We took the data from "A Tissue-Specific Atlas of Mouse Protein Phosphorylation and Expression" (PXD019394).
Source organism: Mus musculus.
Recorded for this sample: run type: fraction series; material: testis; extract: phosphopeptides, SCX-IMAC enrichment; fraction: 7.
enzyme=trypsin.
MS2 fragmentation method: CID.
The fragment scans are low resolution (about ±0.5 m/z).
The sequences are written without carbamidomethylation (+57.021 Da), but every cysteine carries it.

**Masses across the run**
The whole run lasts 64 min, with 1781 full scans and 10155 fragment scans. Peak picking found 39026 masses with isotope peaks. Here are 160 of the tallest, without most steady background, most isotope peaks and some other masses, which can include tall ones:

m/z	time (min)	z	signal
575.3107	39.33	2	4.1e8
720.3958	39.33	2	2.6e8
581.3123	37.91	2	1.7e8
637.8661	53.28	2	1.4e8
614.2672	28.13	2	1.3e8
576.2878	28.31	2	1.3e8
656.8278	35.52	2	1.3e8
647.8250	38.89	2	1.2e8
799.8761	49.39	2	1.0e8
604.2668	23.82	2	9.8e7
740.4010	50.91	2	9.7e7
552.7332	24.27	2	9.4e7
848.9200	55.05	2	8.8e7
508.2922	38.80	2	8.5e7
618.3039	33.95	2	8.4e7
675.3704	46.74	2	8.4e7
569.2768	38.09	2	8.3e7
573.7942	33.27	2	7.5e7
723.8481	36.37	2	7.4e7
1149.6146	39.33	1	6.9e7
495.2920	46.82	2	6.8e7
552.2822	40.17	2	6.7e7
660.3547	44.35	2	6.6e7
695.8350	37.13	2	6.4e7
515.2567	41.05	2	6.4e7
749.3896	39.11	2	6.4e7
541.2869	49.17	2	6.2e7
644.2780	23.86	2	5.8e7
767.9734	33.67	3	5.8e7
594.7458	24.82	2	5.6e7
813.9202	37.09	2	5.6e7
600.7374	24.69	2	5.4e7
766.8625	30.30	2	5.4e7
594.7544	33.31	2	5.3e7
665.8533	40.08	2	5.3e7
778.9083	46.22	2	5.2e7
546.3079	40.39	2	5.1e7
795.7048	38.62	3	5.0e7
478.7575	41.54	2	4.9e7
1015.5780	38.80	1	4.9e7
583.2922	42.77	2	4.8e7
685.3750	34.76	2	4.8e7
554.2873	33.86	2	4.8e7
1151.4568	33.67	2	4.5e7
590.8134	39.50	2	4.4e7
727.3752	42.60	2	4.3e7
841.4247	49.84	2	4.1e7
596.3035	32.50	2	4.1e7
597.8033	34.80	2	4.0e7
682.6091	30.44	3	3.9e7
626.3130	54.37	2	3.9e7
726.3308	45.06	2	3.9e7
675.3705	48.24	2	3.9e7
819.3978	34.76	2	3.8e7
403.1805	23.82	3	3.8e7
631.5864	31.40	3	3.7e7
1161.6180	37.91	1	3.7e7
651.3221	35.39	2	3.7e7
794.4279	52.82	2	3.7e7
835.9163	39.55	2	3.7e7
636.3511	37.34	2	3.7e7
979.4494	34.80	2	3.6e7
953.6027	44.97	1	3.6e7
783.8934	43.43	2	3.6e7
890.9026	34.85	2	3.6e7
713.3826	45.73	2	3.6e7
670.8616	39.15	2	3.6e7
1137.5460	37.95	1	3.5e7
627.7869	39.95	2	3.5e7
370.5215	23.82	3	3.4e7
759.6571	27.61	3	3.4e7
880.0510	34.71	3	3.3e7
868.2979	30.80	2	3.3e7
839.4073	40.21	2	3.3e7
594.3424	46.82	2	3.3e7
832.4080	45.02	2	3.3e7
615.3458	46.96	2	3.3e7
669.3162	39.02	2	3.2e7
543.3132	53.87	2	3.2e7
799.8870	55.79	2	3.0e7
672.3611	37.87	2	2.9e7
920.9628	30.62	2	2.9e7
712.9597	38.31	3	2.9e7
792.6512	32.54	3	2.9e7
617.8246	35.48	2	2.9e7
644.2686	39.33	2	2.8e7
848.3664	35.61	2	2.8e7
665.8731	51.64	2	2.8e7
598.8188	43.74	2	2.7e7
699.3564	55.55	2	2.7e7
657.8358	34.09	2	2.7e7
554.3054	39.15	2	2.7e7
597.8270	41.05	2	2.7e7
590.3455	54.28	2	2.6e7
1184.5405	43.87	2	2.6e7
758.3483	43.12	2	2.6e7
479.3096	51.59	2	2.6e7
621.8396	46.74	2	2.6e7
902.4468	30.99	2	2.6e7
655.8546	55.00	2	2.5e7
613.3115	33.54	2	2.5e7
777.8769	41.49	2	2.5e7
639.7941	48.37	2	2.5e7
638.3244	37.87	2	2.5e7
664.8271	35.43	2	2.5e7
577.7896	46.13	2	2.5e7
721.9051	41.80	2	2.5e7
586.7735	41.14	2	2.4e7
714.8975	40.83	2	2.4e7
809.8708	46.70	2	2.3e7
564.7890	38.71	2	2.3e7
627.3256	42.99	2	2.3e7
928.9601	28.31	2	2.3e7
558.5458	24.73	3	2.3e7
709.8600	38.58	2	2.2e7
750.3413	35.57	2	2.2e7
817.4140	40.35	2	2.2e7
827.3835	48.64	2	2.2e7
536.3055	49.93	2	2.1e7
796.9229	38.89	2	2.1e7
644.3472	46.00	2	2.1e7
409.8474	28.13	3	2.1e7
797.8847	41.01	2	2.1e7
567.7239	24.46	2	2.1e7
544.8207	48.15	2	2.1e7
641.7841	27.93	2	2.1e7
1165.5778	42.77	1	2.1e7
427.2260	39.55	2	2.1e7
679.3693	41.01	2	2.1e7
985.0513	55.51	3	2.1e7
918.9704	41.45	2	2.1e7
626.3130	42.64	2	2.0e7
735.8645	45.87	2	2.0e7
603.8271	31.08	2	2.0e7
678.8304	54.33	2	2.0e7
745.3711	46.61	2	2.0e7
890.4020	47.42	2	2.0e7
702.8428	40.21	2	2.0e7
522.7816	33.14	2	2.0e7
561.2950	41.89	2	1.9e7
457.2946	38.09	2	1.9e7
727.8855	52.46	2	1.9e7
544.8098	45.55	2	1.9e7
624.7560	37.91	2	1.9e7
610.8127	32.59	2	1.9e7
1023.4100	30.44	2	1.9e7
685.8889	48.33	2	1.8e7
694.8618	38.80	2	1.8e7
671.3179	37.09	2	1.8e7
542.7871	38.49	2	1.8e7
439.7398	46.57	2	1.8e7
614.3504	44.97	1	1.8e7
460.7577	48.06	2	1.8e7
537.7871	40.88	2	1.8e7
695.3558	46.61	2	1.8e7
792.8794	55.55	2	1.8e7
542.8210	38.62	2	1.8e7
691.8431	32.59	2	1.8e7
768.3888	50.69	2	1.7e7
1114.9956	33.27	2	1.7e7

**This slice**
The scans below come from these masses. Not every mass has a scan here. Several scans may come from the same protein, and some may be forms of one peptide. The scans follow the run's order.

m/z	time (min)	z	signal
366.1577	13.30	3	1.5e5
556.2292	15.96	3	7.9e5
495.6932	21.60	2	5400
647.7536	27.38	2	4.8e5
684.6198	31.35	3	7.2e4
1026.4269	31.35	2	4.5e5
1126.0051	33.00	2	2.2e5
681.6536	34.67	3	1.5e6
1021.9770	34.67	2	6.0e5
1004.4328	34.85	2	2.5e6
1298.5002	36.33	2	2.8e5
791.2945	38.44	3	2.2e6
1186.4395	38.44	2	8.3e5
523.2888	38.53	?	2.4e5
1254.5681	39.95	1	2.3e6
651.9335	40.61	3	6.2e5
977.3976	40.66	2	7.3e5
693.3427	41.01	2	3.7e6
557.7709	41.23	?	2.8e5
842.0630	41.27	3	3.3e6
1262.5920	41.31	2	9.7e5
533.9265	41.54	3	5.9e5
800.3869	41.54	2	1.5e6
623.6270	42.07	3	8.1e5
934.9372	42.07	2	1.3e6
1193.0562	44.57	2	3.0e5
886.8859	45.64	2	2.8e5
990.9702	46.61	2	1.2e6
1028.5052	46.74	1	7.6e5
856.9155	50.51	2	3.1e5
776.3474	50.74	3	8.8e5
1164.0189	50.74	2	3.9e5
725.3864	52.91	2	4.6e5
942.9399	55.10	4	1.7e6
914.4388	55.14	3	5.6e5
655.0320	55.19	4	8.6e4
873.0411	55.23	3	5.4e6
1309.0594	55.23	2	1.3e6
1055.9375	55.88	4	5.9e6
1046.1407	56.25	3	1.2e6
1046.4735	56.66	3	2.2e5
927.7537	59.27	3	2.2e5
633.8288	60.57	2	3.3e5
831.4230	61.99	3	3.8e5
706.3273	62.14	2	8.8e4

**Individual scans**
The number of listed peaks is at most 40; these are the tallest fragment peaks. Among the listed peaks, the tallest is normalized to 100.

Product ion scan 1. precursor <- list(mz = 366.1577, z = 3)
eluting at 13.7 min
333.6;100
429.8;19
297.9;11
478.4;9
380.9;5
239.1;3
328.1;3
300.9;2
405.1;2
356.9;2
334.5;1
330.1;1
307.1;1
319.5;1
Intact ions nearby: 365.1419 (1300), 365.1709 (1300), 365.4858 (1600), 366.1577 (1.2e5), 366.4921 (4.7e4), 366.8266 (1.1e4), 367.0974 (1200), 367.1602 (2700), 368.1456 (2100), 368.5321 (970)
Call: unknown

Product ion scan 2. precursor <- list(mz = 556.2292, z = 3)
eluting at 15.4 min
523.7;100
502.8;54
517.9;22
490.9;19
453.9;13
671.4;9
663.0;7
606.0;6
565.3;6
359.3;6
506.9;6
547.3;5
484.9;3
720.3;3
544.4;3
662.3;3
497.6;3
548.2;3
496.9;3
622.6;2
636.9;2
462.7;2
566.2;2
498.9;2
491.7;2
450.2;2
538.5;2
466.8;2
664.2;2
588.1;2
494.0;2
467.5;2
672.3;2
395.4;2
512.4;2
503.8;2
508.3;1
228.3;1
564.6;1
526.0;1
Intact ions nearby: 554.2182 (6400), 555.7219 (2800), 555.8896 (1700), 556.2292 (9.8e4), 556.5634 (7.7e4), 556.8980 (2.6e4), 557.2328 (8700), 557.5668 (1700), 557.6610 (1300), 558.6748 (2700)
Call: no confident match

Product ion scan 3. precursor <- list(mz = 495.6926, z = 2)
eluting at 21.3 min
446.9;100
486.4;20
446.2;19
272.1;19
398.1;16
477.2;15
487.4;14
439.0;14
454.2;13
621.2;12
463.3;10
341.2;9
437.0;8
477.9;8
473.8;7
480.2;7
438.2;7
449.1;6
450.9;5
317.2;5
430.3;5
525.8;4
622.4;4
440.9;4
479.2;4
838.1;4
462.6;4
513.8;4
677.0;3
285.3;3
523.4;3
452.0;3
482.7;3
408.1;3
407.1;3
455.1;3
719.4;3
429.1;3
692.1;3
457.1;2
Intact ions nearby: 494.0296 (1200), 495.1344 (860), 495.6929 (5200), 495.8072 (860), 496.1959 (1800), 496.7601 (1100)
Call: DRS[Phospho]LS[Phospho]PR
Estimated confidence: very high
Protein: Membrane-associated guanylate kinase, WW and PDZ domain-containing protein 3 (Magi3, Q9EQJ9)
Interpreted peaks: 446.9 p-H3PO4 2+, 486.4 p-H2O 2+, 272.1 y2 or b2, 439.0 b3 or y3, 454.2 b4-H3PO4 or y4-H3PO4, 621.2 b5-H3PO4 or y5-H3PO4, 341.2 y3-H3PO4 or b3-H3PO4

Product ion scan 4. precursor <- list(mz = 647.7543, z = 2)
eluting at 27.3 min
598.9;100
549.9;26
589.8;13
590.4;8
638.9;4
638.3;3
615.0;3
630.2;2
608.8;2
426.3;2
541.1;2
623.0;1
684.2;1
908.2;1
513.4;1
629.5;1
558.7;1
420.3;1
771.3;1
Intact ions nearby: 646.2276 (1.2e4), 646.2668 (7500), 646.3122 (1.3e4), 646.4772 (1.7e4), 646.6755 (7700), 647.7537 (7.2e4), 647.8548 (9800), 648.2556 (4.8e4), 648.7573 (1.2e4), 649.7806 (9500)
Call: RS[Phospho]ISSPS[Phospho]MNR
Estimated confidence: very low
Next best: RSIS[Phospho]SPS[Phospho]MNR - very low; RSISS[Phospho]PS[Phospho]MNR - very low; RSIS[Phospho]S[Phospho]PSMNR - very low
Protein: Kinesin family member 13B (Kif13b, A0A286YCV9)
Interpreted peaks for the first candidate: 598.9 p-H3PO4 2+, 638.9 p-H2O 2+, 426.3 b4-H3PO4, 513.4 b5-H3PO4

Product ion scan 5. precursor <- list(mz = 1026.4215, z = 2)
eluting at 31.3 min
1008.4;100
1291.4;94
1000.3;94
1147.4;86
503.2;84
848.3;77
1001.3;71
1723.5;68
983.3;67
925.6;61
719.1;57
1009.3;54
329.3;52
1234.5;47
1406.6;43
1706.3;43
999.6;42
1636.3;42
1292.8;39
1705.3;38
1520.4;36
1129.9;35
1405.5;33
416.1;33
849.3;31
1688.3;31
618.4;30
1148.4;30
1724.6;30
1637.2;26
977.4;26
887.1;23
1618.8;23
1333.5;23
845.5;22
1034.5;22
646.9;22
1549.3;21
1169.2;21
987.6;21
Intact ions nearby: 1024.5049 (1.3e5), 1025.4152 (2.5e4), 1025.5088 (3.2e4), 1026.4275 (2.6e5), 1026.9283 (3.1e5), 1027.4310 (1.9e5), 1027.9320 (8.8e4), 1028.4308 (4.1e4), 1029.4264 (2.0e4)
Call: AMAEEDNGSIGEETDSSPGR
Estimated confidence: very high
Protein: Stromal interaction molecule 1 (Stim1, P70302)
Interpreted peaks: 1291.4 y13, 1000.3 b10-H2O, 1147.4 y11, 503.2 y5, 848.3 y8, 1001.3 b10-H2O isotope, 1723.5 b17, 925.6 y18 2+, 719.1 y7, 329.3 y3, 1234.5 y12, 1636.3 b16, 1520.4 y15, 1405.5 y14, 416.1 y4, 849.3 y8 isotope, 1148.4 y11 isotope, 1724.6 b17 isotope, 1637.2 b16 isotope, 977.4 y9, 887.1 b9-H2O, 1333.5 b13, 1034.5 y10, 1549.3 b15

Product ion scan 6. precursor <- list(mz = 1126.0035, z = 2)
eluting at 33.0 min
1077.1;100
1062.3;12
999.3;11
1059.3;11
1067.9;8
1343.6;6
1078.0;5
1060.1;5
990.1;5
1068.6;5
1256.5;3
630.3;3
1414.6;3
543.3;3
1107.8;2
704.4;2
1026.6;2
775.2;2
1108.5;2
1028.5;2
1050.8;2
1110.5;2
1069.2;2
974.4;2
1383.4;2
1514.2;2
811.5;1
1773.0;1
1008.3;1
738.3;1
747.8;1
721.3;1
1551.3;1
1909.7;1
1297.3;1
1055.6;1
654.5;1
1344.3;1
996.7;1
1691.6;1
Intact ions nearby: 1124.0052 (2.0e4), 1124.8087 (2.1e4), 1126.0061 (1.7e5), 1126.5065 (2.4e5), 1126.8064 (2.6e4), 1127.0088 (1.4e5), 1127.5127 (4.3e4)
Call: SS[Phospho]PKEEVASEPEEAASPTTPK
Estimated confidence: low
Next best: S[Phospho]SPKEEVASEPEEAASPTTPK - very low
Protein: Nucleolar protein 56 (Nop56, Q9D6Z1)
Interpreted peaks for the first candidate: 1077.1 p-H3PO4 2+, 999.3 y19 2+, 1343.6 y13, 990.1 y19-H2O 2+, 1256.5 y12, 630.3 y6, 1414.6 y14, 543.3 y5, 1026.6 b10-H3PO4, 1691.6 b16-NH3

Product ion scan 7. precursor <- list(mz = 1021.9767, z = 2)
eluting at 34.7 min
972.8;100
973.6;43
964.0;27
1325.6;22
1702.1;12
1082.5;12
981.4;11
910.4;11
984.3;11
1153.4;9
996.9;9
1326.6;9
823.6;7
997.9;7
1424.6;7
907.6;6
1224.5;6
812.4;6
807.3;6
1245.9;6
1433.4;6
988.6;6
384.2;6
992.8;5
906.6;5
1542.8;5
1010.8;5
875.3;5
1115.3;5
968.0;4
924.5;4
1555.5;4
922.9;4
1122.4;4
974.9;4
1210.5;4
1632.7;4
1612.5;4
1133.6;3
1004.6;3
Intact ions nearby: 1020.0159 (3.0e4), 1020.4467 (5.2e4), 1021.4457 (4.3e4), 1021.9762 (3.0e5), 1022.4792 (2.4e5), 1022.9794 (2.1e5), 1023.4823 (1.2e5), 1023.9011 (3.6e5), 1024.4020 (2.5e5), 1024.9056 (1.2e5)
Call: TEEAGMVTAATASNVKAS[Phospho]PK
Estimated confidence: very high
Protein: PC4 and SFRS1-interacting protein (Psip1, Q99JF8)
Interpreted peaks: 972.8 p-H3PO4 2+, 1325.6 y13, 1082.5 y10, 981.4 y9, 910.4 y8, 984.3 y10-H3PO4, 1153.4 y11, 1424.6 y14, 1224.5 y12, 812.4 y8-H3PO4, 384.2 y4-H3PO4, 1632.7 b17, 1133.6 b12

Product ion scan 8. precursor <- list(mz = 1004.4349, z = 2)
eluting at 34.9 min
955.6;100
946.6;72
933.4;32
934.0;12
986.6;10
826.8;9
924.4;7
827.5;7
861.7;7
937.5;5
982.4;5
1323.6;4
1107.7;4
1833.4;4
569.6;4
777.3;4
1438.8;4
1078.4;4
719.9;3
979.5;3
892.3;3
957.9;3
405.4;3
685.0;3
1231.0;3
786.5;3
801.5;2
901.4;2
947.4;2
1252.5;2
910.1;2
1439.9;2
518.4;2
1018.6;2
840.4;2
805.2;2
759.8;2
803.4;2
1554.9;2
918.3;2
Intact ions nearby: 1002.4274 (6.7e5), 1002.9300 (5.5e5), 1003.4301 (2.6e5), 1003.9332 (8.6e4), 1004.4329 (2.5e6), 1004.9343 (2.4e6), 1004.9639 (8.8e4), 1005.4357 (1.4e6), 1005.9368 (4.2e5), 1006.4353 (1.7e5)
Call: STS[Phospho]VDDTDKSSSEAIMVR
Estimated confidence: moderate
Next best: S[Phospho]TSVDDTDKSSSEAIMVR - very low
Protein: Cordon-bleu protein-like 1 (Cobll1, Q3UMF0)
Interpreted peaks for the first candidate: 955.6 p-H3PO4 2+, 826.8 y15 2+, 861.7 y16-H3PO4 2+, 1323.6 y12, 1107.7 y10, 777.3 y14 2+, 1438.8 y13, 719.9 y13 2+, 979.5 y9, 892.3 y8, 405.4 y3, 685.0 b6, 1439.9 y13 isotope, 518.4 y4, 1018.6 b10-H3PO4, 803.4 b8-H3PO4

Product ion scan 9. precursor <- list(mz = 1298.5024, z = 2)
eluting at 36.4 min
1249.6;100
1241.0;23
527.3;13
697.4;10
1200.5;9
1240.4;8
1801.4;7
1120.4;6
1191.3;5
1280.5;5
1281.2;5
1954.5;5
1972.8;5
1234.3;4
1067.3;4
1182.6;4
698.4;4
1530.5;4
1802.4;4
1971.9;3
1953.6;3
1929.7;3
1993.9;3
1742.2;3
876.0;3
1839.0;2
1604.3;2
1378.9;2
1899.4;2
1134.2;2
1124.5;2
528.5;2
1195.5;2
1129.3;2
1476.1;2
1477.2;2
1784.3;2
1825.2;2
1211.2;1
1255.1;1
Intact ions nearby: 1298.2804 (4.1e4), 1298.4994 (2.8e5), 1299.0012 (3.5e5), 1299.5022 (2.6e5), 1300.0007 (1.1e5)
Call: KSNCLGTDEDS[Phospho]QDS[Phospho]SDGIPSAPR
Estimated confidence: low
Next best: KSNCLGTDEDS[Phospho]QDSS[Phospho]DGIPSAPR - very low; KSNCLGTDEDSQDS[Phospho]S[Phospho]DGIPSAPR - very low; KSNCLGT[Phospho]DEDSQDS[Phospho]SDGIPSAPR - very low
Protein: Histone acetyltransferase KAT5 (Kat5, Q8CHK4)
Interpreted peaks for the first candidate: 1249.6 p-H3PO4 2+, 527.3 y5, 697.4 y7, 1801.4 b16-H3PO4, 1120.4 b10, 1191.3 y21 2+, 1972.8 b18-H3PO4 isotope, 1234.3 y22 2+, 698.4 y7 isotope, 1530.5 b13, 1802.4 b16-H3PO4 isotope, 1971.9 b18-H3PO4, 1993.9 y18, 1899.4 b16, 1134.2 y20 2+, 528.5 y5 isotope

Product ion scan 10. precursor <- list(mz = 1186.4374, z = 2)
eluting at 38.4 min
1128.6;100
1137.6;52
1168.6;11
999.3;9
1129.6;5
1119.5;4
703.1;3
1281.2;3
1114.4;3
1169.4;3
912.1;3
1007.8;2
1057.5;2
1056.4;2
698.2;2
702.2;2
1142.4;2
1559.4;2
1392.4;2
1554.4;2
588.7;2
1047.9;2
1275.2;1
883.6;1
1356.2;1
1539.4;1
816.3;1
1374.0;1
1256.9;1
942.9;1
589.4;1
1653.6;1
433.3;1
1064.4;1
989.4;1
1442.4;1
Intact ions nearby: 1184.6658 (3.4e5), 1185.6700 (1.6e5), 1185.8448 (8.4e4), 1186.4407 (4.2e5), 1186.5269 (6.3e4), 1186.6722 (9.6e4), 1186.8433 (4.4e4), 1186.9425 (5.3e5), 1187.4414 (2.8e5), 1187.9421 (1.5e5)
Call: EMCEGLLEES[Phospho]DGEDEHEAGR
Estimated confidence: very high
Protein: Ribosome biogenesis protein NOP53 (Nop53, Q8BK35)
Interpreted peaks: 1137.6 p-H3PO4 2+, 999.3 y9, 703.1 b6-NH3, 1281.2 y11, 1114.4 y10, 912.1 y16 2+, 1056.4 y18 2+, 698.2 y6, 702.2 b6-H2O, 1392.4 y12-H2O

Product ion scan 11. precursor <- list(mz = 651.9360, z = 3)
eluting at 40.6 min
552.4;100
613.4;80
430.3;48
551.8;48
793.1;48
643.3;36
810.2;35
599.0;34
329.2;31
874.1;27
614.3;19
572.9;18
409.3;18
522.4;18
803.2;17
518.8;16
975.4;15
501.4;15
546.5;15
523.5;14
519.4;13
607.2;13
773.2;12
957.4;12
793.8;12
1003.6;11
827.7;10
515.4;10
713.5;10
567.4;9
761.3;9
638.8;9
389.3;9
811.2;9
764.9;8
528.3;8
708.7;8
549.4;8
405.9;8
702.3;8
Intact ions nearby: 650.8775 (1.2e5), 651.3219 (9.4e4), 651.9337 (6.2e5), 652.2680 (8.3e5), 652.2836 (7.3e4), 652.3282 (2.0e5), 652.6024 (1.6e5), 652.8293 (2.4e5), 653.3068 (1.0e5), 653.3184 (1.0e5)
Call: DSS[Phospho]PYKCPECQISFR
Estimated confidence: high
Next best: DS[Phospho]SPYKCPECQISFR - very low
Protein: MKIAA3011 protein (Zfp212, Q6ZPF1)
Interpreted peaks for the first candidate: 793.1 y12 2+, 810.2 y6, 599.0 y9 2+, 572.9 b9 2+, 409.3 y3, 522.4 y4, 518.8 y8 2+, 773.2 b12 2+, 827.7 y13-H3PO4 2+, 811.2 y6 isotope, 405.9 y6 2+

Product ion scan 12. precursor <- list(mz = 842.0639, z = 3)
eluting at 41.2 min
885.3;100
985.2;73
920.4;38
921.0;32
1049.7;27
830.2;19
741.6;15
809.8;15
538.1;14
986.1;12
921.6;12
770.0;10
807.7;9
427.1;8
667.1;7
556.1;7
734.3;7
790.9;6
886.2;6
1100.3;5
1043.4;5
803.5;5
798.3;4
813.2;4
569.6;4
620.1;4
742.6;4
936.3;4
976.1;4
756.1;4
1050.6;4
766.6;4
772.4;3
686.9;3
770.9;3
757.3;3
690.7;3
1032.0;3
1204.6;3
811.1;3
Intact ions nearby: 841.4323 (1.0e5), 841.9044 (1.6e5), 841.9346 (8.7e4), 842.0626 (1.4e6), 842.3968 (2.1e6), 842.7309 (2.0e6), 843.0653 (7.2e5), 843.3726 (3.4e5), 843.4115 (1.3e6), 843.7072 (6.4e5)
Call: [Gln->pyro-Glu]-QVDTEEAGMVTAATASNVKAS[Phospho]PKR
Estimated confidence: high
Next best: [Gln->pyro-Glu]-QVDTEEAGMVTAATAS[Phospho]NVKASPKR - very low
Protein: PC4 and SFRS1-interacting protein (Psip1, Q99JF8)
Interpreted peaks for the first candidate: 885.3 y17 2+, 985.2 y19 2+, 920.4 y18 2+, 1049.7 y20 2+, 830.2 b17 2+, 741.6 y14 2+, 809.8 p-H3PO4 3+, 538.1 b5-H2O, 807.7 y16-H3PO4 2+, 427.1 b4, 556.1 b5, 790.9 y15 2+, 1043.4 b10, 813.2 b8, 756.1 b7, 690.7 y13 2+

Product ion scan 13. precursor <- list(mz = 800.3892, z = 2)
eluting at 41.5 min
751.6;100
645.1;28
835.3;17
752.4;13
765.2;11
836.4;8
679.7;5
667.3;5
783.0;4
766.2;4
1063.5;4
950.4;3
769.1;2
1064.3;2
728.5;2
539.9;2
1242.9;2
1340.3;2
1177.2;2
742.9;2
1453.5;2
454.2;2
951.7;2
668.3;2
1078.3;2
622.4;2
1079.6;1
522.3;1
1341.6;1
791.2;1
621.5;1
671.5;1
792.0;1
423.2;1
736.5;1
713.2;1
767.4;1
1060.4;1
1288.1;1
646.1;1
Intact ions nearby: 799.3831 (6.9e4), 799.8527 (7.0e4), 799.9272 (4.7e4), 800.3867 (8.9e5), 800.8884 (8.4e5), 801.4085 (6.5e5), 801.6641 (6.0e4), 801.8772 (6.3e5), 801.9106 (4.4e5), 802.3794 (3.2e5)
Call: SGS[Phospho]PKLDPSEVYLK
Estimated confidence: high
Protein: Membrane-associated guanylate kinase, WW and PDZ domain-containing protein 3 (Magi3, Q9EQJ9)
Interpreted peaks: 751.6 p-H3PO4 2+, 645.1 y11 2+, 835.3 y7, 765.2 b7, 836.4 y7 isotope, 679.7 y12-H3PO4 2+, 667.3 b7-H3PO4, 766.2 b7 isotope, 1063.5 y9, 950.4 y8, 1064.3 y9 isotope, 728.5 y12 2+, 1340.3 b12, 668.3 b7-H3PO4 isotope

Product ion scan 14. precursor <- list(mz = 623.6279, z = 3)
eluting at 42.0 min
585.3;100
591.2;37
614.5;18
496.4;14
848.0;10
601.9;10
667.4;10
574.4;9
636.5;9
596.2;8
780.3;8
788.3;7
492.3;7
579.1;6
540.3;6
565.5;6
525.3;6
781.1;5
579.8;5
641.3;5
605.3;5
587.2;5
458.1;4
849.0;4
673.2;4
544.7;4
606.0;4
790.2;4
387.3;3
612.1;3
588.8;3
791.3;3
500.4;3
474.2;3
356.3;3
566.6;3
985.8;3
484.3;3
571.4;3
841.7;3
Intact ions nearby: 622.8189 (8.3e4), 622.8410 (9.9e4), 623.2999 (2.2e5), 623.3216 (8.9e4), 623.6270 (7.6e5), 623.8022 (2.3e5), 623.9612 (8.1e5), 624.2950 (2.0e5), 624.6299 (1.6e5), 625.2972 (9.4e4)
Call: RIPSAVSS[Phospho]PLNS[Phospho]PLDR
Estimated confidence: high
Next best: RIPSAVS[Phospho]SPLNS[Phospho]PLDR - very low
Protein: Nuclear pore complex protein Nup153 (Nup153, E9Q3G8)
Interpreted peaks for the first candidate: 591.2 p-H3PO4 3+, 614.5 y10-H2O 2+, 496.4 y8 2+, 848.0 b15 2+ or y15-H2O 2+, 601.9 b11 2+, 667.4 y5, 574.4 y10-H3PO4 2+, 636.5 b12-H3PO4 2+, 780.3 b8-H3PO4, 525.3 b5, 579.8 y9 2+, 500.4 y4

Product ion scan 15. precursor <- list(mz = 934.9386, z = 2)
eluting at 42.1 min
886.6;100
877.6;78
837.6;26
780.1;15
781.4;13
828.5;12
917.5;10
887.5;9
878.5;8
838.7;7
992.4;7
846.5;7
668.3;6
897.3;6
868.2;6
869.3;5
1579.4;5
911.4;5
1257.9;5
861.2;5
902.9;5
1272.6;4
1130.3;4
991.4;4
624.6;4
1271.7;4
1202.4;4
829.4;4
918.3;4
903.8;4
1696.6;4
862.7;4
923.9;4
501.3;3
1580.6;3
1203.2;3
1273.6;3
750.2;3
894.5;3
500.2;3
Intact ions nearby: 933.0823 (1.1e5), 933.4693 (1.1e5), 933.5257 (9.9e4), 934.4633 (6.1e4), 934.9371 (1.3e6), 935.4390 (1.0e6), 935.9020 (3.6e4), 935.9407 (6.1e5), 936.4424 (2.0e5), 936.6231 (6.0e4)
Call: RIPSAVSS[Phospho]PLNS[Phospho]PLDR
Estimated confidence: moderate
Next best: RIPSAVS[Phospho]SPLNS[Phospho]PLDR - very low; RIPS[Phospho]AVSSPLNS[Phospho]PLDR - very low
Protein: Nuclear pore complex protein Nup153 (Nup153, E9Q3G8)
Interpreted peaks for the first candidate: 877.6 b9-H3PO4, 991.4 y8, 624.6 b6, 1271.7 b12-H3PO4, 1202.4 b11, 894.5 y7, 500.2 y4

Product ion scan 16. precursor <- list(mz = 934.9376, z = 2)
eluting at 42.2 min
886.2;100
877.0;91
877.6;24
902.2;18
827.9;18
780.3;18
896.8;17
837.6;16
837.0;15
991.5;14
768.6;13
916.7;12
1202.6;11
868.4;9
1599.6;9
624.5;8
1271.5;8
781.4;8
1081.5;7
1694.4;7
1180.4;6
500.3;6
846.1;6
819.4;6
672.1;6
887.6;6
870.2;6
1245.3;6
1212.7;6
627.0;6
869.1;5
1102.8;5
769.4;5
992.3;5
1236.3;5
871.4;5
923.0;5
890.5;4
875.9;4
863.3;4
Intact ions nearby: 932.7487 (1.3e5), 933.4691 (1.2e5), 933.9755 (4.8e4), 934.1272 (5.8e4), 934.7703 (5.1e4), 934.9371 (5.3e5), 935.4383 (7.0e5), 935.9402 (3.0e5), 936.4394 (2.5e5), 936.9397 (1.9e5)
Call: RIPSAVSS[Phospho]PLNS[Phospho]PLDR
Estimated confidence: moderate
Next best: RIPSAVS[Phospho]SPLNS[Phospho]PLDR - very low
Protein: Nuclear pore complex protein Nup153 (Nup153, E9Q3G8)
Interpreted peaks for the first candidate: 886.2 p-H3PO4 2+, 877.6 b9-H3PO4, 780.3 b8-H3PO4, 991.5 y8, 1202.6 b11, 1599.6 y14, 624.5 b6, 1271.5 b12-H3PO4, 500.3 y4, 1245.3 y10, 992.3 y8 isotope

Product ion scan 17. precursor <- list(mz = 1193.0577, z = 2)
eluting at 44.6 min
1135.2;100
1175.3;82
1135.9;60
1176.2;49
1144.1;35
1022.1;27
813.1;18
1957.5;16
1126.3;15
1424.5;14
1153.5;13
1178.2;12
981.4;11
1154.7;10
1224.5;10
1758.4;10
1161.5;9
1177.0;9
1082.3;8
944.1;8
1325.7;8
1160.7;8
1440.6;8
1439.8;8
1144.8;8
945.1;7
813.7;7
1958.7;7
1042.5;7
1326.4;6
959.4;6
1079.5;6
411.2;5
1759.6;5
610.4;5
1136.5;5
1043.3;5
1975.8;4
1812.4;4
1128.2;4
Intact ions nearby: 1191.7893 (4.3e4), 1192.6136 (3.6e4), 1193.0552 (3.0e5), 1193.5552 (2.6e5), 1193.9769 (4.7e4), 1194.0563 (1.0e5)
Against scan 7, the neutral mass is about 342.16 Da heavier. Recurring here: that scan's y9, y10, y11, y12, y13 and y14.
Call: QVDTEEAGMVTAATASNVKAS[Phospho]PK
Estimated confidence: high
Next best: QVDTEEAGMVTAATAS[Phospho]NVKASPK - very low
Protein: PC4 and SFRS1-interacting protein (Psip1, Q99JF8)
Interpreted peaks for the first candidate: 1144.1 p-H3PO4 2+, 1022.1 y20 2+, 1424.5 y14, 1153.5 y11, 981.4 y9, 1224.5 y12, 1161.5 b11, 1082.3 y10, 1325.7 y13, 1042.5 b10-H2O, 1079.5 y21 2+, 411.2 y3, 610.4 y5, 1136.5 y11-NH3

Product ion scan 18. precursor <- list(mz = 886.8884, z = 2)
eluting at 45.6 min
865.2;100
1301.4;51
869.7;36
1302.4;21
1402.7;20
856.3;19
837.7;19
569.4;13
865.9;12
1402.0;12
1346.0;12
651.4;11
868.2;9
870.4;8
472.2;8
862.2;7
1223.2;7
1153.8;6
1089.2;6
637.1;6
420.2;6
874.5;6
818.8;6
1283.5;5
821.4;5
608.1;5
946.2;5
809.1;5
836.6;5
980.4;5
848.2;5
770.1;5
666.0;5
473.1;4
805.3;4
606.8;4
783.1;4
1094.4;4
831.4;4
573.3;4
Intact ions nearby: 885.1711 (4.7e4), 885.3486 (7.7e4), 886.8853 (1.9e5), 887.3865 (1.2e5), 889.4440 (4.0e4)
Call: [Carbamyl]-NNVTPDMMEEMYKK
Estimated confidence: very low
Protein: Large ribosomal subunit protein uL18 (Rpl5, P47962), if the peptide is right
Interpreted peaks: 1301.4 y10, 1302.4 y10 isotope, 1402.7 y11, 569.4 y4 or b5, 651.4 y10 2+, 472.2 b4, 420.2 y3-H2O, 1283.5 y10-H2O, 946.2 b8

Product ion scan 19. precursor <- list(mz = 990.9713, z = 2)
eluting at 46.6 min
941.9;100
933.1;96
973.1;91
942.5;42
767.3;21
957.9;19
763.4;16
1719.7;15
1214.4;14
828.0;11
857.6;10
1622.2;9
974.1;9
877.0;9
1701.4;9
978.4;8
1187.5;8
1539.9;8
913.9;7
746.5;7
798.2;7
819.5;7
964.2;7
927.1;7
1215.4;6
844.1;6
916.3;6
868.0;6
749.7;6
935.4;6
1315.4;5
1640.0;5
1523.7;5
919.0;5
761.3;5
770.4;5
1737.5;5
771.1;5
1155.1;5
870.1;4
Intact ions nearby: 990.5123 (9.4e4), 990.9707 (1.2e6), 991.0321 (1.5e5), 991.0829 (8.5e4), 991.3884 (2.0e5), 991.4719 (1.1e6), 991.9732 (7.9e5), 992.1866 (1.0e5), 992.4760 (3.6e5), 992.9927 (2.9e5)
Call: LDNVSHTPSS[Phospho]YIETLPK
Estimated confidence: low
Next best: LDNVSHTPS[Phospho]SYIETLPK - very low
Protein: Nucleosome assembly protein 1-like 4 (Nap1l4, Q78ZA7)
Interpreted peaks for the first candidate: 941.9 p-H3PO4 2+, 767.3 b7, 1719.7 b15-H2O, 1214.4 y10, 828.0 y15-H3PO4 2+, 877.0 y15 2+, 1539.9 y13, 1215.4 y10 isotope, 868.0 y15-H2O 2+, 1315.4 y11, 1640.0 b15-H3PO4, 1523.7 b13, 761.3 y13-H2O 2+, 770.4 y13 2+, 771.1 y14-H3PO4 2+

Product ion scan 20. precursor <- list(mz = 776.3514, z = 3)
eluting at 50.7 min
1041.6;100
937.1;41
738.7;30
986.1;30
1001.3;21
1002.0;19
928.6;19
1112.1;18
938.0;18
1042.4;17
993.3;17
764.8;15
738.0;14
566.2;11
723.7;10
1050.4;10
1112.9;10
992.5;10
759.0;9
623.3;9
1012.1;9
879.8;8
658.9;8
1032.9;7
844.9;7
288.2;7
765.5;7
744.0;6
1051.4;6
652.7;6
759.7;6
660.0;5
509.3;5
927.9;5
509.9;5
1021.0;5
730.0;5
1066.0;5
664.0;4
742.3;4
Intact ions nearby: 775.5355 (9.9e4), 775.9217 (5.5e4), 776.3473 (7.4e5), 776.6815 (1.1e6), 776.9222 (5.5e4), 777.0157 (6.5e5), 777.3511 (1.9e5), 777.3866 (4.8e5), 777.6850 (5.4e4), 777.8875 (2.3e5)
Call: NLEDS[Phospho]DQEADIEEKITEIR
Estimated confidence: very high
Protein: Single-pass membrane and coiled-coil domain-containing protein 2 (Smco2, Q9DA21)
Interpreted peaks: 1041.6 y17-H2O 2+, 937.1 y16-H3PO4 2+, 738.7 y18 3+, 986.1 y16 2+, 1001.3 y17-H3PO4 2+, 928.6 y15 2+, 993.3 b8-H2O, 566.2 y9 2+, 723.7 y12 2+, 1050.4 y17 2+, 623.3 y10 2+, 879.8 y15-H3PO4 2+, 658.9 y11 2+, 844.9 y14 2+, 288.2 y2, 509.3 y8 2+

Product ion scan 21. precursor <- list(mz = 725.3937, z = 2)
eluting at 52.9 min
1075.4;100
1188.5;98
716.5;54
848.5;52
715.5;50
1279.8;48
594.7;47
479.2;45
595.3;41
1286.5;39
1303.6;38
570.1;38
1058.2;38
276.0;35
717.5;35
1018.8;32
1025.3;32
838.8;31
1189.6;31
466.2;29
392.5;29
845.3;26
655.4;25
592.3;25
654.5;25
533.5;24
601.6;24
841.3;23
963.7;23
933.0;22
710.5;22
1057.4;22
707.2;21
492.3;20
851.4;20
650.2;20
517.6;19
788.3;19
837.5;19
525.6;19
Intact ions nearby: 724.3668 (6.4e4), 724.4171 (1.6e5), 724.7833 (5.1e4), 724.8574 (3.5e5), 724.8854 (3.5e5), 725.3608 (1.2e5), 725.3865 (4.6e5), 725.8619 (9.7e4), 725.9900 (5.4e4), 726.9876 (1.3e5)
Call: YPNVDARLFIGGK
Estimated confidence: low
Next best: LM[Oxidation]KNLTQSEQLK via the M+1 peak - very low
Protein: Ceramide glucosyltransferase (Ugcg, O88693), if the peptide is right
Interpreted peaks for the first candidate: 1075.4 y10, 716.5 p-H2O 2+, 595.3 y11 2+ or b10 2+, 1286.5 y12, 1303.6 b12, 1189.6 y11 or b10

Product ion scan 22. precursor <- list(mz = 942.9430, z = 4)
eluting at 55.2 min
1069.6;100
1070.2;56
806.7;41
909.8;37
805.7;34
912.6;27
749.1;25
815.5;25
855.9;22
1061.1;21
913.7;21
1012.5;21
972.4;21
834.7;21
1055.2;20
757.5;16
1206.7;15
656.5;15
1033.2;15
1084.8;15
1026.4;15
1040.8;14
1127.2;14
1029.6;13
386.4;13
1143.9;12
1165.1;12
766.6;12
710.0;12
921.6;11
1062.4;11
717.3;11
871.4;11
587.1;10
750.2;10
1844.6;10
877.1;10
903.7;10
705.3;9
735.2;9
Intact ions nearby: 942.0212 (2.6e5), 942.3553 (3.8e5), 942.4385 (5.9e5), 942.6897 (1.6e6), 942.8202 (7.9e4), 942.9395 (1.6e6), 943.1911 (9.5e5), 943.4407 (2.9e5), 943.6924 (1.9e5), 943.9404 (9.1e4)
Call: ANQS[Phospho]RPNS[Phospho]SALETLGGEALTNGGLELPSSVTPSHSK via the M+2 peak
Estimated confidence: very low
Next best: ANQS[Phospho]RPNSS[Phospho]ALETLGGEALTNGGLELPSSVTPSHSK via the M+2 peak - very low; ANQSRPNS[Phospho]S[Phospho]ALETLGGEALTNGGLELPSSVTPSHSK via the M+2 peak - very low
Protein: Serine/threonine-protein kinase 10 (Stk10, O55098)
Interpreted peaks for the first candidate: 1069.6 y22 2+, 805.7 y16 2+, 912.6 y18 2+, 815.5 b14 2+, 855.9 y17 2+, 1012.5 y20 2+, 972.4 b18 2+, 656.5 y6, 1026.4 y10, 1040.8 y21 2+, 1165.1 b22 2+, 766.6 b14-H3PO4 2+, 710.0 b13-H3PO4 2+, 717.3 b6-NH3, 587.1 b10 2+, 903.7 y18-H2O 2+

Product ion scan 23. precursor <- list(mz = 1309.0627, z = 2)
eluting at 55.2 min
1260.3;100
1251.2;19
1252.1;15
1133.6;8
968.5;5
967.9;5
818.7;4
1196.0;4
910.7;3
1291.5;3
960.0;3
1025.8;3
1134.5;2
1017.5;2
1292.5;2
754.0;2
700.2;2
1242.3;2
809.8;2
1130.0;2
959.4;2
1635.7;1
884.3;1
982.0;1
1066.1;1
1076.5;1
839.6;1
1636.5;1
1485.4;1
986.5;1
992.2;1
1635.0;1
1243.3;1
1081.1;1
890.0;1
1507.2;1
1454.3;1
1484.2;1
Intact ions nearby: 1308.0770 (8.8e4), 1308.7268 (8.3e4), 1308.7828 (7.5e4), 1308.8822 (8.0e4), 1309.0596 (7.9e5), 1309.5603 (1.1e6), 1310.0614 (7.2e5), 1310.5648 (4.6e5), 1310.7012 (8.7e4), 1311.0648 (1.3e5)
Call: NLLEDDS[Phospho]DEEEDFFLRGPSGPR
Estimated confidence: high
Protein: Vesicle-associated membrane protein 4 (Vamp4, O70480)
Interpreted peaks: 1260.3 p-H3PO4 2+, 1133.6 y10, 968.5 y9-H2O, 967.9 y17-H3PO4 2+, 818.7 y14 2+, 910.7 y16-H3PO4 2+, 1025.8 y18-H3PO4 2+, 1134.5 y10 isotope, 884.3 b8-H3PO4

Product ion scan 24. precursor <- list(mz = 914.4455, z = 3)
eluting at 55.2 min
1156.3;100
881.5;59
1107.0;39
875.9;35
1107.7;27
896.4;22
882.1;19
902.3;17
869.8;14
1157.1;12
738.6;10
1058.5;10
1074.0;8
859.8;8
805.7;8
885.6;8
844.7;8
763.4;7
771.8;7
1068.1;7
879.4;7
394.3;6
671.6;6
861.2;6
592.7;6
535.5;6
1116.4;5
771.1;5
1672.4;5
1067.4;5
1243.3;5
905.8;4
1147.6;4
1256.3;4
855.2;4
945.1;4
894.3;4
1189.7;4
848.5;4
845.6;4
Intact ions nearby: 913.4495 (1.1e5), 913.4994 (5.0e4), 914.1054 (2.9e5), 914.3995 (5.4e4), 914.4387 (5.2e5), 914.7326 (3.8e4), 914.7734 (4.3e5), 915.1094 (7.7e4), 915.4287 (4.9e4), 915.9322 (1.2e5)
Call: no confident match

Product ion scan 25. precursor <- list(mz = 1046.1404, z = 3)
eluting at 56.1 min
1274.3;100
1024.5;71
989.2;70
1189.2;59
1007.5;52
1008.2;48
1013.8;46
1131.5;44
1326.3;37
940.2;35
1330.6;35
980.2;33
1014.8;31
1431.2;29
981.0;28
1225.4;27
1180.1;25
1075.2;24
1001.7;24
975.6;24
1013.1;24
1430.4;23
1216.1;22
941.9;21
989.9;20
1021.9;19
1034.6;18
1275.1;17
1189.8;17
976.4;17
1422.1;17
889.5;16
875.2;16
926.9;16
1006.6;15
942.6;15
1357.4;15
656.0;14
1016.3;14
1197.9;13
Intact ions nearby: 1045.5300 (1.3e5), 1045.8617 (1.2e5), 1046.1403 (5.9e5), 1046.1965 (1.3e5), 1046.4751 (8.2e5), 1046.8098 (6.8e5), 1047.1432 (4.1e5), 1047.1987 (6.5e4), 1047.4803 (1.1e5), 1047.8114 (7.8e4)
Call: LYSLLGIDLTAPSNNSS[Phospho]PRDS[Phospho]PCKENK
Estimated confidence: low
Next best: LYSLLGIDLTAPS[Phospho]NNSSPRDS[Phospho]PCKENK - very low; LYSLLGIDLTAPSNNS[Phospho]SPRDS[Phospho]PCKENK - very low; LYSLLGIDLTAPSNNS[Phospho]S[Phospho]PRDSPCKENK - very low
Protein: Protein strawberry notch homolog 1 (Sbno1, Q689Z5)
Interpreted peaks for the first candidate: 1274.3 y22 2+, 1024.5 y17 2+, 989.2 y16 2+, 1189.2 y20 2+, 1013.8 p-H3PO4 3+, 1131.5 y19 2+, 940.2 y15 2+ or y16-H3PO4 2+, 1330.6 y23 2+, 1180.1 y20-H2O 2+, 1075.2 y18 2+, 975.6 y17-H3PO4 2+, 656.0 y10 2+

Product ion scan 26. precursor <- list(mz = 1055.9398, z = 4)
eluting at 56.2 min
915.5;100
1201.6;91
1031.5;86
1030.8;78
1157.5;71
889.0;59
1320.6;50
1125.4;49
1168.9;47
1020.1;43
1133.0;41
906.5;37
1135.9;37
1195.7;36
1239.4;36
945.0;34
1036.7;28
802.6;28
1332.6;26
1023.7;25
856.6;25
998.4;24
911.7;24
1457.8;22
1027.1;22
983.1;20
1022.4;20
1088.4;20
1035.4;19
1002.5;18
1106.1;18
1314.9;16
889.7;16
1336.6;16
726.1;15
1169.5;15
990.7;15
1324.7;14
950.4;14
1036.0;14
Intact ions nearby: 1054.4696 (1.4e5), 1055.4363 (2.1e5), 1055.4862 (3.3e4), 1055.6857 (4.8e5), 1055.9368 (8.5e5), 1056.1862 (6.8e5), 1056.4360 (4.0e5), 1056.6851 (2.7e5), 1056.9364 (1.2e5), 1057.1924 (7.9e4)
Call: IFDEIMGCFCDS[Phospho]PPQS[Phospho]PTFPESGHTSLYDEDKVPR via the M+2 peak
Estimated confidence: low
Protein: Acetyl-CoA carboxylase 1 (Acaca, Q5SWU9), if the peptide is right
Interpreted peaks: 915.5 y16 2+, 1030.8 p-H3PO4 4+, 1157.5 y29 3+, 889.0 y23 3+, 1320.6 y33 3+, 1195.7 b19 2+, 802.6 y14 2+, 1332.6 y23 2+, 856.6 y22 3+, 983.1 y25 3+, 1022.4 b17-H3PO4 2+, 1088.4 y19 2+

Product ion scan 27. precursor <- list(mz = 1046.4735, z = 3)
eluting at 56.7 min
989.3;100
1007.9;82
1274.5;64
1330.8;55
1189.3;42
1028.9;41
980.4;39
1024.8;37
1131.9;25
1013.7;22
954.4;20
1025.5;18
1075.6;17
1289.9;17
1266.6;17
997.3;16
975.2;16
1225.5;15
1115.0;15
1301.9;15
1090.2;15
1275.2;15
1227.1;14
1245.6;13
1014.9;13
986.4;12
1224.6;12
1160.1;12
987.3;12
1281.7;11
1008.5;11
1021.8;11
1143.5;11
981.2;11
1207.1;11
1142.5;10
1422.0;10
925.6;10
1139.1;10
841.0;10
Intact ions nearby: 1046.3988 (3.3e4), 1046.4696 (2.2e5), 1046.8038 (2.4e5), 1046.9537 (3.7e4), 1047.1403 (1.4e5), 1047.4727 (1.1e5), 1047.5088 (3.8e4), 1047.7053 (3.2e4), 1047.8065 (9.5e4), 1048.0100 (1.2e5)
Call: LYSLLGIDLTAPSNNS[Phospho]SPRDS[Phospho]PCKEN[Deamidated]K
Estimated confidence: very low
Next best: LYSLLGIDLTAPSNN[Deamidated]S[Phospho]SPRDS[Phospho]PCKENK - very low; LYSLLGIDLTAPSN[Deamidated]NS[Phospho]SPRDS[Phospho]PCKENK - very low; LYSLLGIDLTAPSNNSS[Phospho]PRDS[Phospho]PCKENK via the M+1 peak - very low
Protein: Protein strawberry notch homolog 1 (Sbno1, Q689Z5), if the peptide is right
Interpreted peaks for the first candidate: 989.3 y16 2+, 1274.5 y22 2+, 1330.8 y23 2+, 1189.3 y20 2+, 1024.8 y17 2+, 1131.9 y19 2+, 1075.6 y18 2+

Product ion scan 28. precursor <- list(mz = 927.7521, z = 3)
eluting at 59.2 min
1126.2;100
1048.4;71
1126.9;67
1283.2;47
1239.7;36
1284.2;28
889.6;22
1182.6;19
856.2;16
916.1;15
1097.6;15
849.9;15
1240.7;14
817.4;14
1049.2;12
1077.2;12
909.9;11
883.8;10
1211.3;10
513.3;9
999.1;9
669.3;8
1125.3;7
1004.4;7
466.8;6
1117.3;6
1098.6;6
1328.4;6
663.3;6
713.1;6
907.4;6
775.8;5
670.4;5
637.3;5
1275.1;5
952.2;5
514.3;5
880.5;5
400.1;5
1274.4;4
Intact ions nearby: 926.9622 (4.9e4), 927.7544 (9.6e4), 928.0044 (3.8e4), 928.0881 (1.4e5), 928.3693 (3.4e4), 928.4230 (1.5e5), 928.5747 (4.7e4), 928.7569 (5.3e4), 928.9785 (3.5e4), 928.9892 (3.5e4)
Call: SESGGLGVSMVEYVLSSS[Phospho]PGDSCLRK
Estimated confidence: low
Next best: SESGGLGVSMVEYVLS[Phospho]SSPGDSCLRK - very low; SESGGLGVSMVEYVLSS[Phospho]SPGDSCLRK - very low
Protein: Pumilio homolog 1 (Pum1, Q80U78)
Interpreted peaks for the first candidate: 1126.2 y20 2+, 1048.4 y18 2+, 1283.2 y24 2+, 1239.7 y23 2+, 889.6 y15 2+, 1182.6 y21 2+, 1097.6 y19 2+, 849.9 y24-H2O 3+, 817.4 y7-H2O, 1077.2 y20-H3PO4 2+, 1211.3 y22 2+, 513.3 b6-H2O, 999.1 y18-H3PO4 2+, 669.3 b8-H2O, 466.8 y8 2+, 663.3 y5, 775.8 y14-H3PO4 2+, 880.5 y15-H2O 2+, 400.1 b5-H2O

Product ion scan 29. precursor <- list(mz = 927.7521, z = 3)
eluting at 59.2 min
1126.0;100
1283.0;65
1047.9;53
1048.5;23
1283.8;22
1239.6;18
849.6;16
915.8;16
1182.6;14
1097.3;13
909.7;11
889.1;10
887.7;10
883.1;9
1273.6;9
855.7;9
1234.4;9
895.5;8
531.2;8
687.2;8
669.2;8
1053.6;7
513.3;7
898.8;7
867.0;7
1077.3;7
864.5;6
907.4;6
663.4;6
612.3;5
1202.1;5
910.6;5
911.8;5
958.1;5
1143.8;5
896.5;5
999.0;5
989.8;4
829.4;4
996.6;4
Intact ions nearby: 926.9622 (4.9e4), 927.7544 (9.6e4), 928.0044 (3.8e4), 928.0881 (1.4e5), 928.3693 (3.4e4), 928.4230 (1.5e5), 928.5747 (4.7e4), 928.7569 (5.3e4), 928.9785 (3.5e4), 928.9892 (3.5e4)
Call: SESGGLGVSMVEYVLSSS[Phospho]PGDSCLRK
Estimated confidence: low
Next best: SESGGLGVS[Phospho]MVEYVLSSSPGDSCLRK - very low; SESGGLGVSMVEYVLSS[Phospho]SPGDSCLRK - very low; SESGGLGVSMVEYVLS[Phospho]SSPGDSCLRK - very low
Protein: Pumilio homolog 1 (Pum1, Q80U78)
Interpreted peaks for the first candidate: 1126.0 y20 2+, 1283.0 y24 2+, 1047.9 y18 2+, 1239.6 y23 2+, 1182.6 y21 2+, 1097.3 y19 2+, 1273.6 y11, 855.7 y24 3+, 1234.4 y24-H3PO4 2+, 895.5 p-H3PO4 3+, 531.2 b6, 687.2 b8, 669.2 b8-H2O, 513.3 b6-H2O, 898.8 y25 3+, 1077.3 y20-H3PO4 2+, 663.4 y5, 1202.1 y22-H2O 2+, 999.0 y18-H3PO4 2+

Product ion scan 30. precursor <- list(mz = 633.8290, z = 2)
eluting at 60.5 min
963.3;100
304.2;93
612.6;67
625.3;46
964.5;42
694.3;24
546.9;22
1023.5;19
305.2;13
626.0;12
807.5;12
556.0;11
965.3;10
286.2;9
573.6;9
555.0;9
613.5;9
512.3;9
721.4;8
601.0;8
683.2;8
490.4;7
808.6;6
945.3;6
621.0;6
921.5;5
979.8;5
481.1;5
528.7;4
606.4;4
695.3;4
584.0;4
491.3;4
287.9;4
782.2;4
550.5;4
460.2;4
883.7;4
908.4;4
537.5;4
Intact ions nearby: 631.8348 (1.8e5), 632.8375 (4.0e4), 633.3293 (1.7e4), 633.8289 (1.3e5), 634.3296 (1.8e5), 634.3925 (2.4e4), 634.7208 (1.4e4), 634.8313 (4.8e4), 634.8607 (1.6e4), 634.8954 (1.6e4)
Call: [Carbamyl]-MLATLFKDER
Estimated confidence: moderate
Protein: COP9 signalosome complex subunit 4 (Cops4, O88544), if the peptide is right
Interpreted peaks: 963.3 b8, 304.2 y2, 964.5 b8 isotope, 694.3 y5, 546.9 y9 2+ or b9 2+, 807.5 y6, 286.2 y2-H2O, 490.4 y8 2+, 808.6 y6 isotope, 695.3 y5 isotope, 287.9 b2, 460.2 b4, 908.4 y7

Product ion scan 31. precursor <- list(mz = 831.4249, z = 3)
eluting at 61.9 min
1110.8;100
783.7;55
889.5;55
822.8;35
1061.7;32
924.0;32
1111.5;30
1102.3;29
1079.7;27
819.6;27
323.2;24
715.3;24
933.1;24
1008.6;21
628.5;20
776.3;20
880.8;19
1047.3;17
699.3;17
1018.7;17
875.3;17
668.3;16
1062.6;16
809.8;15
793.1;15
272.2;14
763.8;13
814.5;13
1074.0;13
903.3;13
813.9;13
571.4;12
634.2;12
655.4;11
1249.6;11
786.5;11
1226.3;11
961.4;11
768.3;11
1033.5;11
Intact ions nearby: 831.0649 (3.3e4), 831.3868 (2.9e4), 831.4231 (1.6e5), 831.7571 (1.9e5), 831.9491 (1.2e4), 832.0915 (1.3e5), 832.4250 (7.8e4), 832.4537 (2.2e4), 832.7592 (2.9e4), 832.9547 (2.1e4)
Call: KTAS[Phospho]FGNILDVPEIVISGNGQPR
Estimated confidence: low
Next best: KT[Phospho]ASFGNILDVPEIVISGNGQPR - very low
Protein: Mitogen-activated protein kinase kinase kinase 7 (Map3k7, Q923A8)
Interpreted peaks for the first candidate: 783.7 b14 2+, 889.5 b16 2+, 924.0 b17-H2O 2+, 1111.5 b21 2+, 1102.3 b21-H2O 2+, 715.3 y7, 933.1 b17 2+, 628.5 y6, 1047.3 b20 2+, 1018.7 b19 2+, 272.2 y2, 571.4 y5, 634.2 y12 2+, 961.4 b18 2+, 768.3 b7-H2O

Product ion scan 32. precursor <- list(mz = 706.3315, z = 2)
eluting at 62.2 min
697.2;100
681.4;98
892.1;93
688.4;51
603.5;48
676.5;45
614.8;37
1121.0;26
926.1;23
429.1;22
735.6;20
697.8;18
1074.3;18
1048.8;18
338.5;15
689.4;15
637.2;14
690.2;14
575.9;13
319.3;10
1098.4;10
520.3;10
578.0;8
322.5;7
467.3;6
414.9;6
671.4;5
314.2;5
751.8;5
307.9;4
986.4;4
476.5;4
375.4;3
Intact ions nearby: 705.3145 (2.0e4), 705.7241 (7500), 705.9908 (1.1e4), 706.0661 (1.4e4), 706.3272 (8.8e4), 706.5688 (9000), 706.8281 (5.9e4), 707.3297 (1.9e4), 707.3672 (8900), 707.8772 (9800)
Call: unknown

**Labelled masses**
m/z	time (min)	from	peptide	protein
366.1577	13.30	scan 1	unknown	-
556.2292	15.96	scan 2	unknown	-
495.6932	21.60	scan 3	DRS[Phospho]LS[Phospho]PR	Magi3
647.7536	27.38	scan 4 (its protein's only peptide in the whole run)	RS[Phospho]ISSPS[Phospho]MNR (site uncertain)	Kif13b (rests on one peptide)
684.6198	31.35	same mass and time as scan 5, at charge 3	AMAEEDNGSIGEETDSSPGR	Stim1
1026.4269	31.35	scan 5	AMAEEDNGSIGEETDSSPGR	Stim1
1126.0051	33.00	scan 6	SS[Phospho]PKEEVASEPEEAASPTTPK (site uncertain)	Nop56
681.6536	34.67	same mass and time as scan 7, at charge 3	TEEAGMVTAATASNVKAS[Phospho]PK	Psip1
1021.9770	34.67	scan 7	TEEAGMVTAATASNVKAS[Phospho]PK	Psip1
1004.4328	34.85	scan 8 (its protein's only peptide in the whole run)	STS[Phospho]VDDTDKSSSEAIMVR (site uncertain)	Cobll1 (rests on one peptide)
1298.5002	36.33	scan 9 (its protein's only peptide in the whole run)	KSNCLGTDEDS[Phospho]QDS[Phospho]SDGIPSAPR (site uncertain)	Kat5 (rests on one peptide)
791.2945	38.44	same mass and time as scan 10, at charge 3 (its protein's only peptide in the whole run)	EMCEGLLEES[Phospho]DGEDEHEAGR	Nop53 (rests on one peptide)
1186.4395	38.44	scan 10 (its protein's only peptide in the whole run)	EMCEGLLEES[Phospho]DGEDEHEAGR	Nop53 (rests on one peptide)
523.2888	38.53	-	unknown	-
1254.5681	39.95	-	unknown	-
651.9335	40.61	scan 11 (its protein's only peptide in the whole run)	DSS[Phospho]PYKCPECQISFR (site uncertain)	Zfp212 (rests on one peptide)
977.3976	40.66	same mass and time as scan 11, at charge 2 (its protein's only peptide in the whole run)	DSS[Phospho]PYKCPECQISFR (site uncertain)	Zfp212 (rests on one peptide)
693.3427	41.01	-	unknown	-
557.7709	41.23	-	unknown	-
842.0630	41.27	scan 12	[Gln->pyro-Glu]-QVDTEEAGMVTAATASNVKAS[Phospho]PKR (site uncertain)	Psip1
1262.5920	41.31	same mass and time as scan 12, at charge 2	[Gln->pyro-Glu]-QVDTEEAGMVTAATASNVKAS[Phospho]PKR (site uncertain)	Psip1
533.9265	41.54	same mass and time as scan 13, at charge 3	SGS[Phospho]PKLDPSEVYLK	Magi3
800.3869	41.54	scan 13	SGS[Phospho]PKLDPSEVYLK	Magi3
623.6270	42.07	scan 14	RIPSAVSS[Phospho]PLNS[Phospho]PLDR (site uncertain)	Nup153
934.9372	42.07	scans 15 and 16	RIPSAVSS[Phospho]PLNS[Phospho]PLDR (site uncertain)	Nup153
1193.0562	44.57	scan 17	QVDTEEAGMVTAATASNVKAS[Phospho]PK (site uncertain)	Psip1
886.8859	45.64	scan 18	[Carbamyl]-NNVTPDMMEEMYKK (only a guess)	Rpl5, if the peptide is right
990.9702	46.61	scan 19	LDNVSHTPSS[Phospho]YIETLPK (site uncertain)	Nap1l4
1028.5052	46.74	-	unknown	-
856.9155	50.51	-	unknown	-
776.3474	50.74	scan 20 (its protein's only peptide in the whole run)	NLEDS[Phospho]DQEADIEEKITEIR	Smco2 (rests on one peptide)
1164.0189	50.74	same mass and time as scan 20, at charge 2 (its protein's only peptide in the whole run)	NLEDS[Phospho]DQEADIEEKITEIR	Smco2 (rests on one peptide)
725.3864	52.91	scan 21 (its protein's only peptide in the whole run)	YPNVDARLFIGGK (uncertain)	Ugcg, if the peptide is right (rests on one peptide)
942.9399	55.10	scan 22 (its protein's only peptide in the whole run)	ANQS[Phospho]RPNS[Phospho]SALETLGGEALTNGGLELPSSVTPSHSK via the M+2 peak (site uncertain)	Stk10 (rests on one peptide)
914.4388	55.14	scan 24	unknown	-
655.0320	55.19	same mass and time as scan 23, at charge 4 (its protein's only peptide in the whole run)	NLLEDDS[Phospho]DEEEDFFLRGPSGPR	Vamp4 (rests on one peptide)
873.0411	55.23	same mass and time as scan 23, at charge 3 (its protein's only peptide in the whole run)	NLLEDDS[Phospho]DEEEDFFLRGPSGPR	Vamp4 (rests on one peptide)
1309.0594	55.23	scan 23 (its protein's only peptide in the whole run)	NLLEDDS[Phospho]DEEEDFFLRGPSGPR	Vamp4 (rests on one peptide)
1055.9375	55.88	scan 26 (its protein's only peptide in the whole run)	IFDEIMGCFCDS[Phospho]PPQS[Phospho]PTFPESGHTSLYDEDKVPR via the M+2 peak (uncertain)	Acaca, if the peptide is right (rests on one peptide)
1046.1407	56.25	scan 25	LYSLLGIDLTAPSNNSS[Phospho]PRDS[Phospho]PCKENK (site uncertain)	Sbno1
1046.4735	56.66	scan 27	LYSLLGIDLTAPSNNS[Phospho]SPRDS[Phospho]PCKEN[Deamidated]K (only a guess)	Sbno1, if the peptide is right
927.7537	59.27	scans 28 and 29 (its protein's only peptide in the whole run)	SESGGLGVSMVEYVLSSS[Phospho]PGDSCLRK (site uncertain)	Pum1 (rests on one peptide)
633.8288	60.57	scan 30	[Carbamyl]-MLATLFKDER (uncertain)	Cops4, if the peptide is right
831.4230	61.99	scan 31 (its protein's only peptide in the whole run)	KTAS[Phospho]FGNILDVPEIVISGNGQPR (site uncertain)	Map3k7 (rests on one peptide)
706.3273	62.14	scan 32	unknown	-

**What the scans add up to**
- Scans 3 and 13: 2 peptides of Membrane-associated guanylate kinase, WW and PDZ domain-containing protein 3 (Magi3, Q9EQJ9). These scans cover residues 700-713 and 1253-1259 of its 1476 residues.
- Scans 7, 12 and 17: 3 peptides of PC4 and SFRS1-interacting protein (Psip1, Q99JF8). These scans cover residues 156-179 of its 528 residues.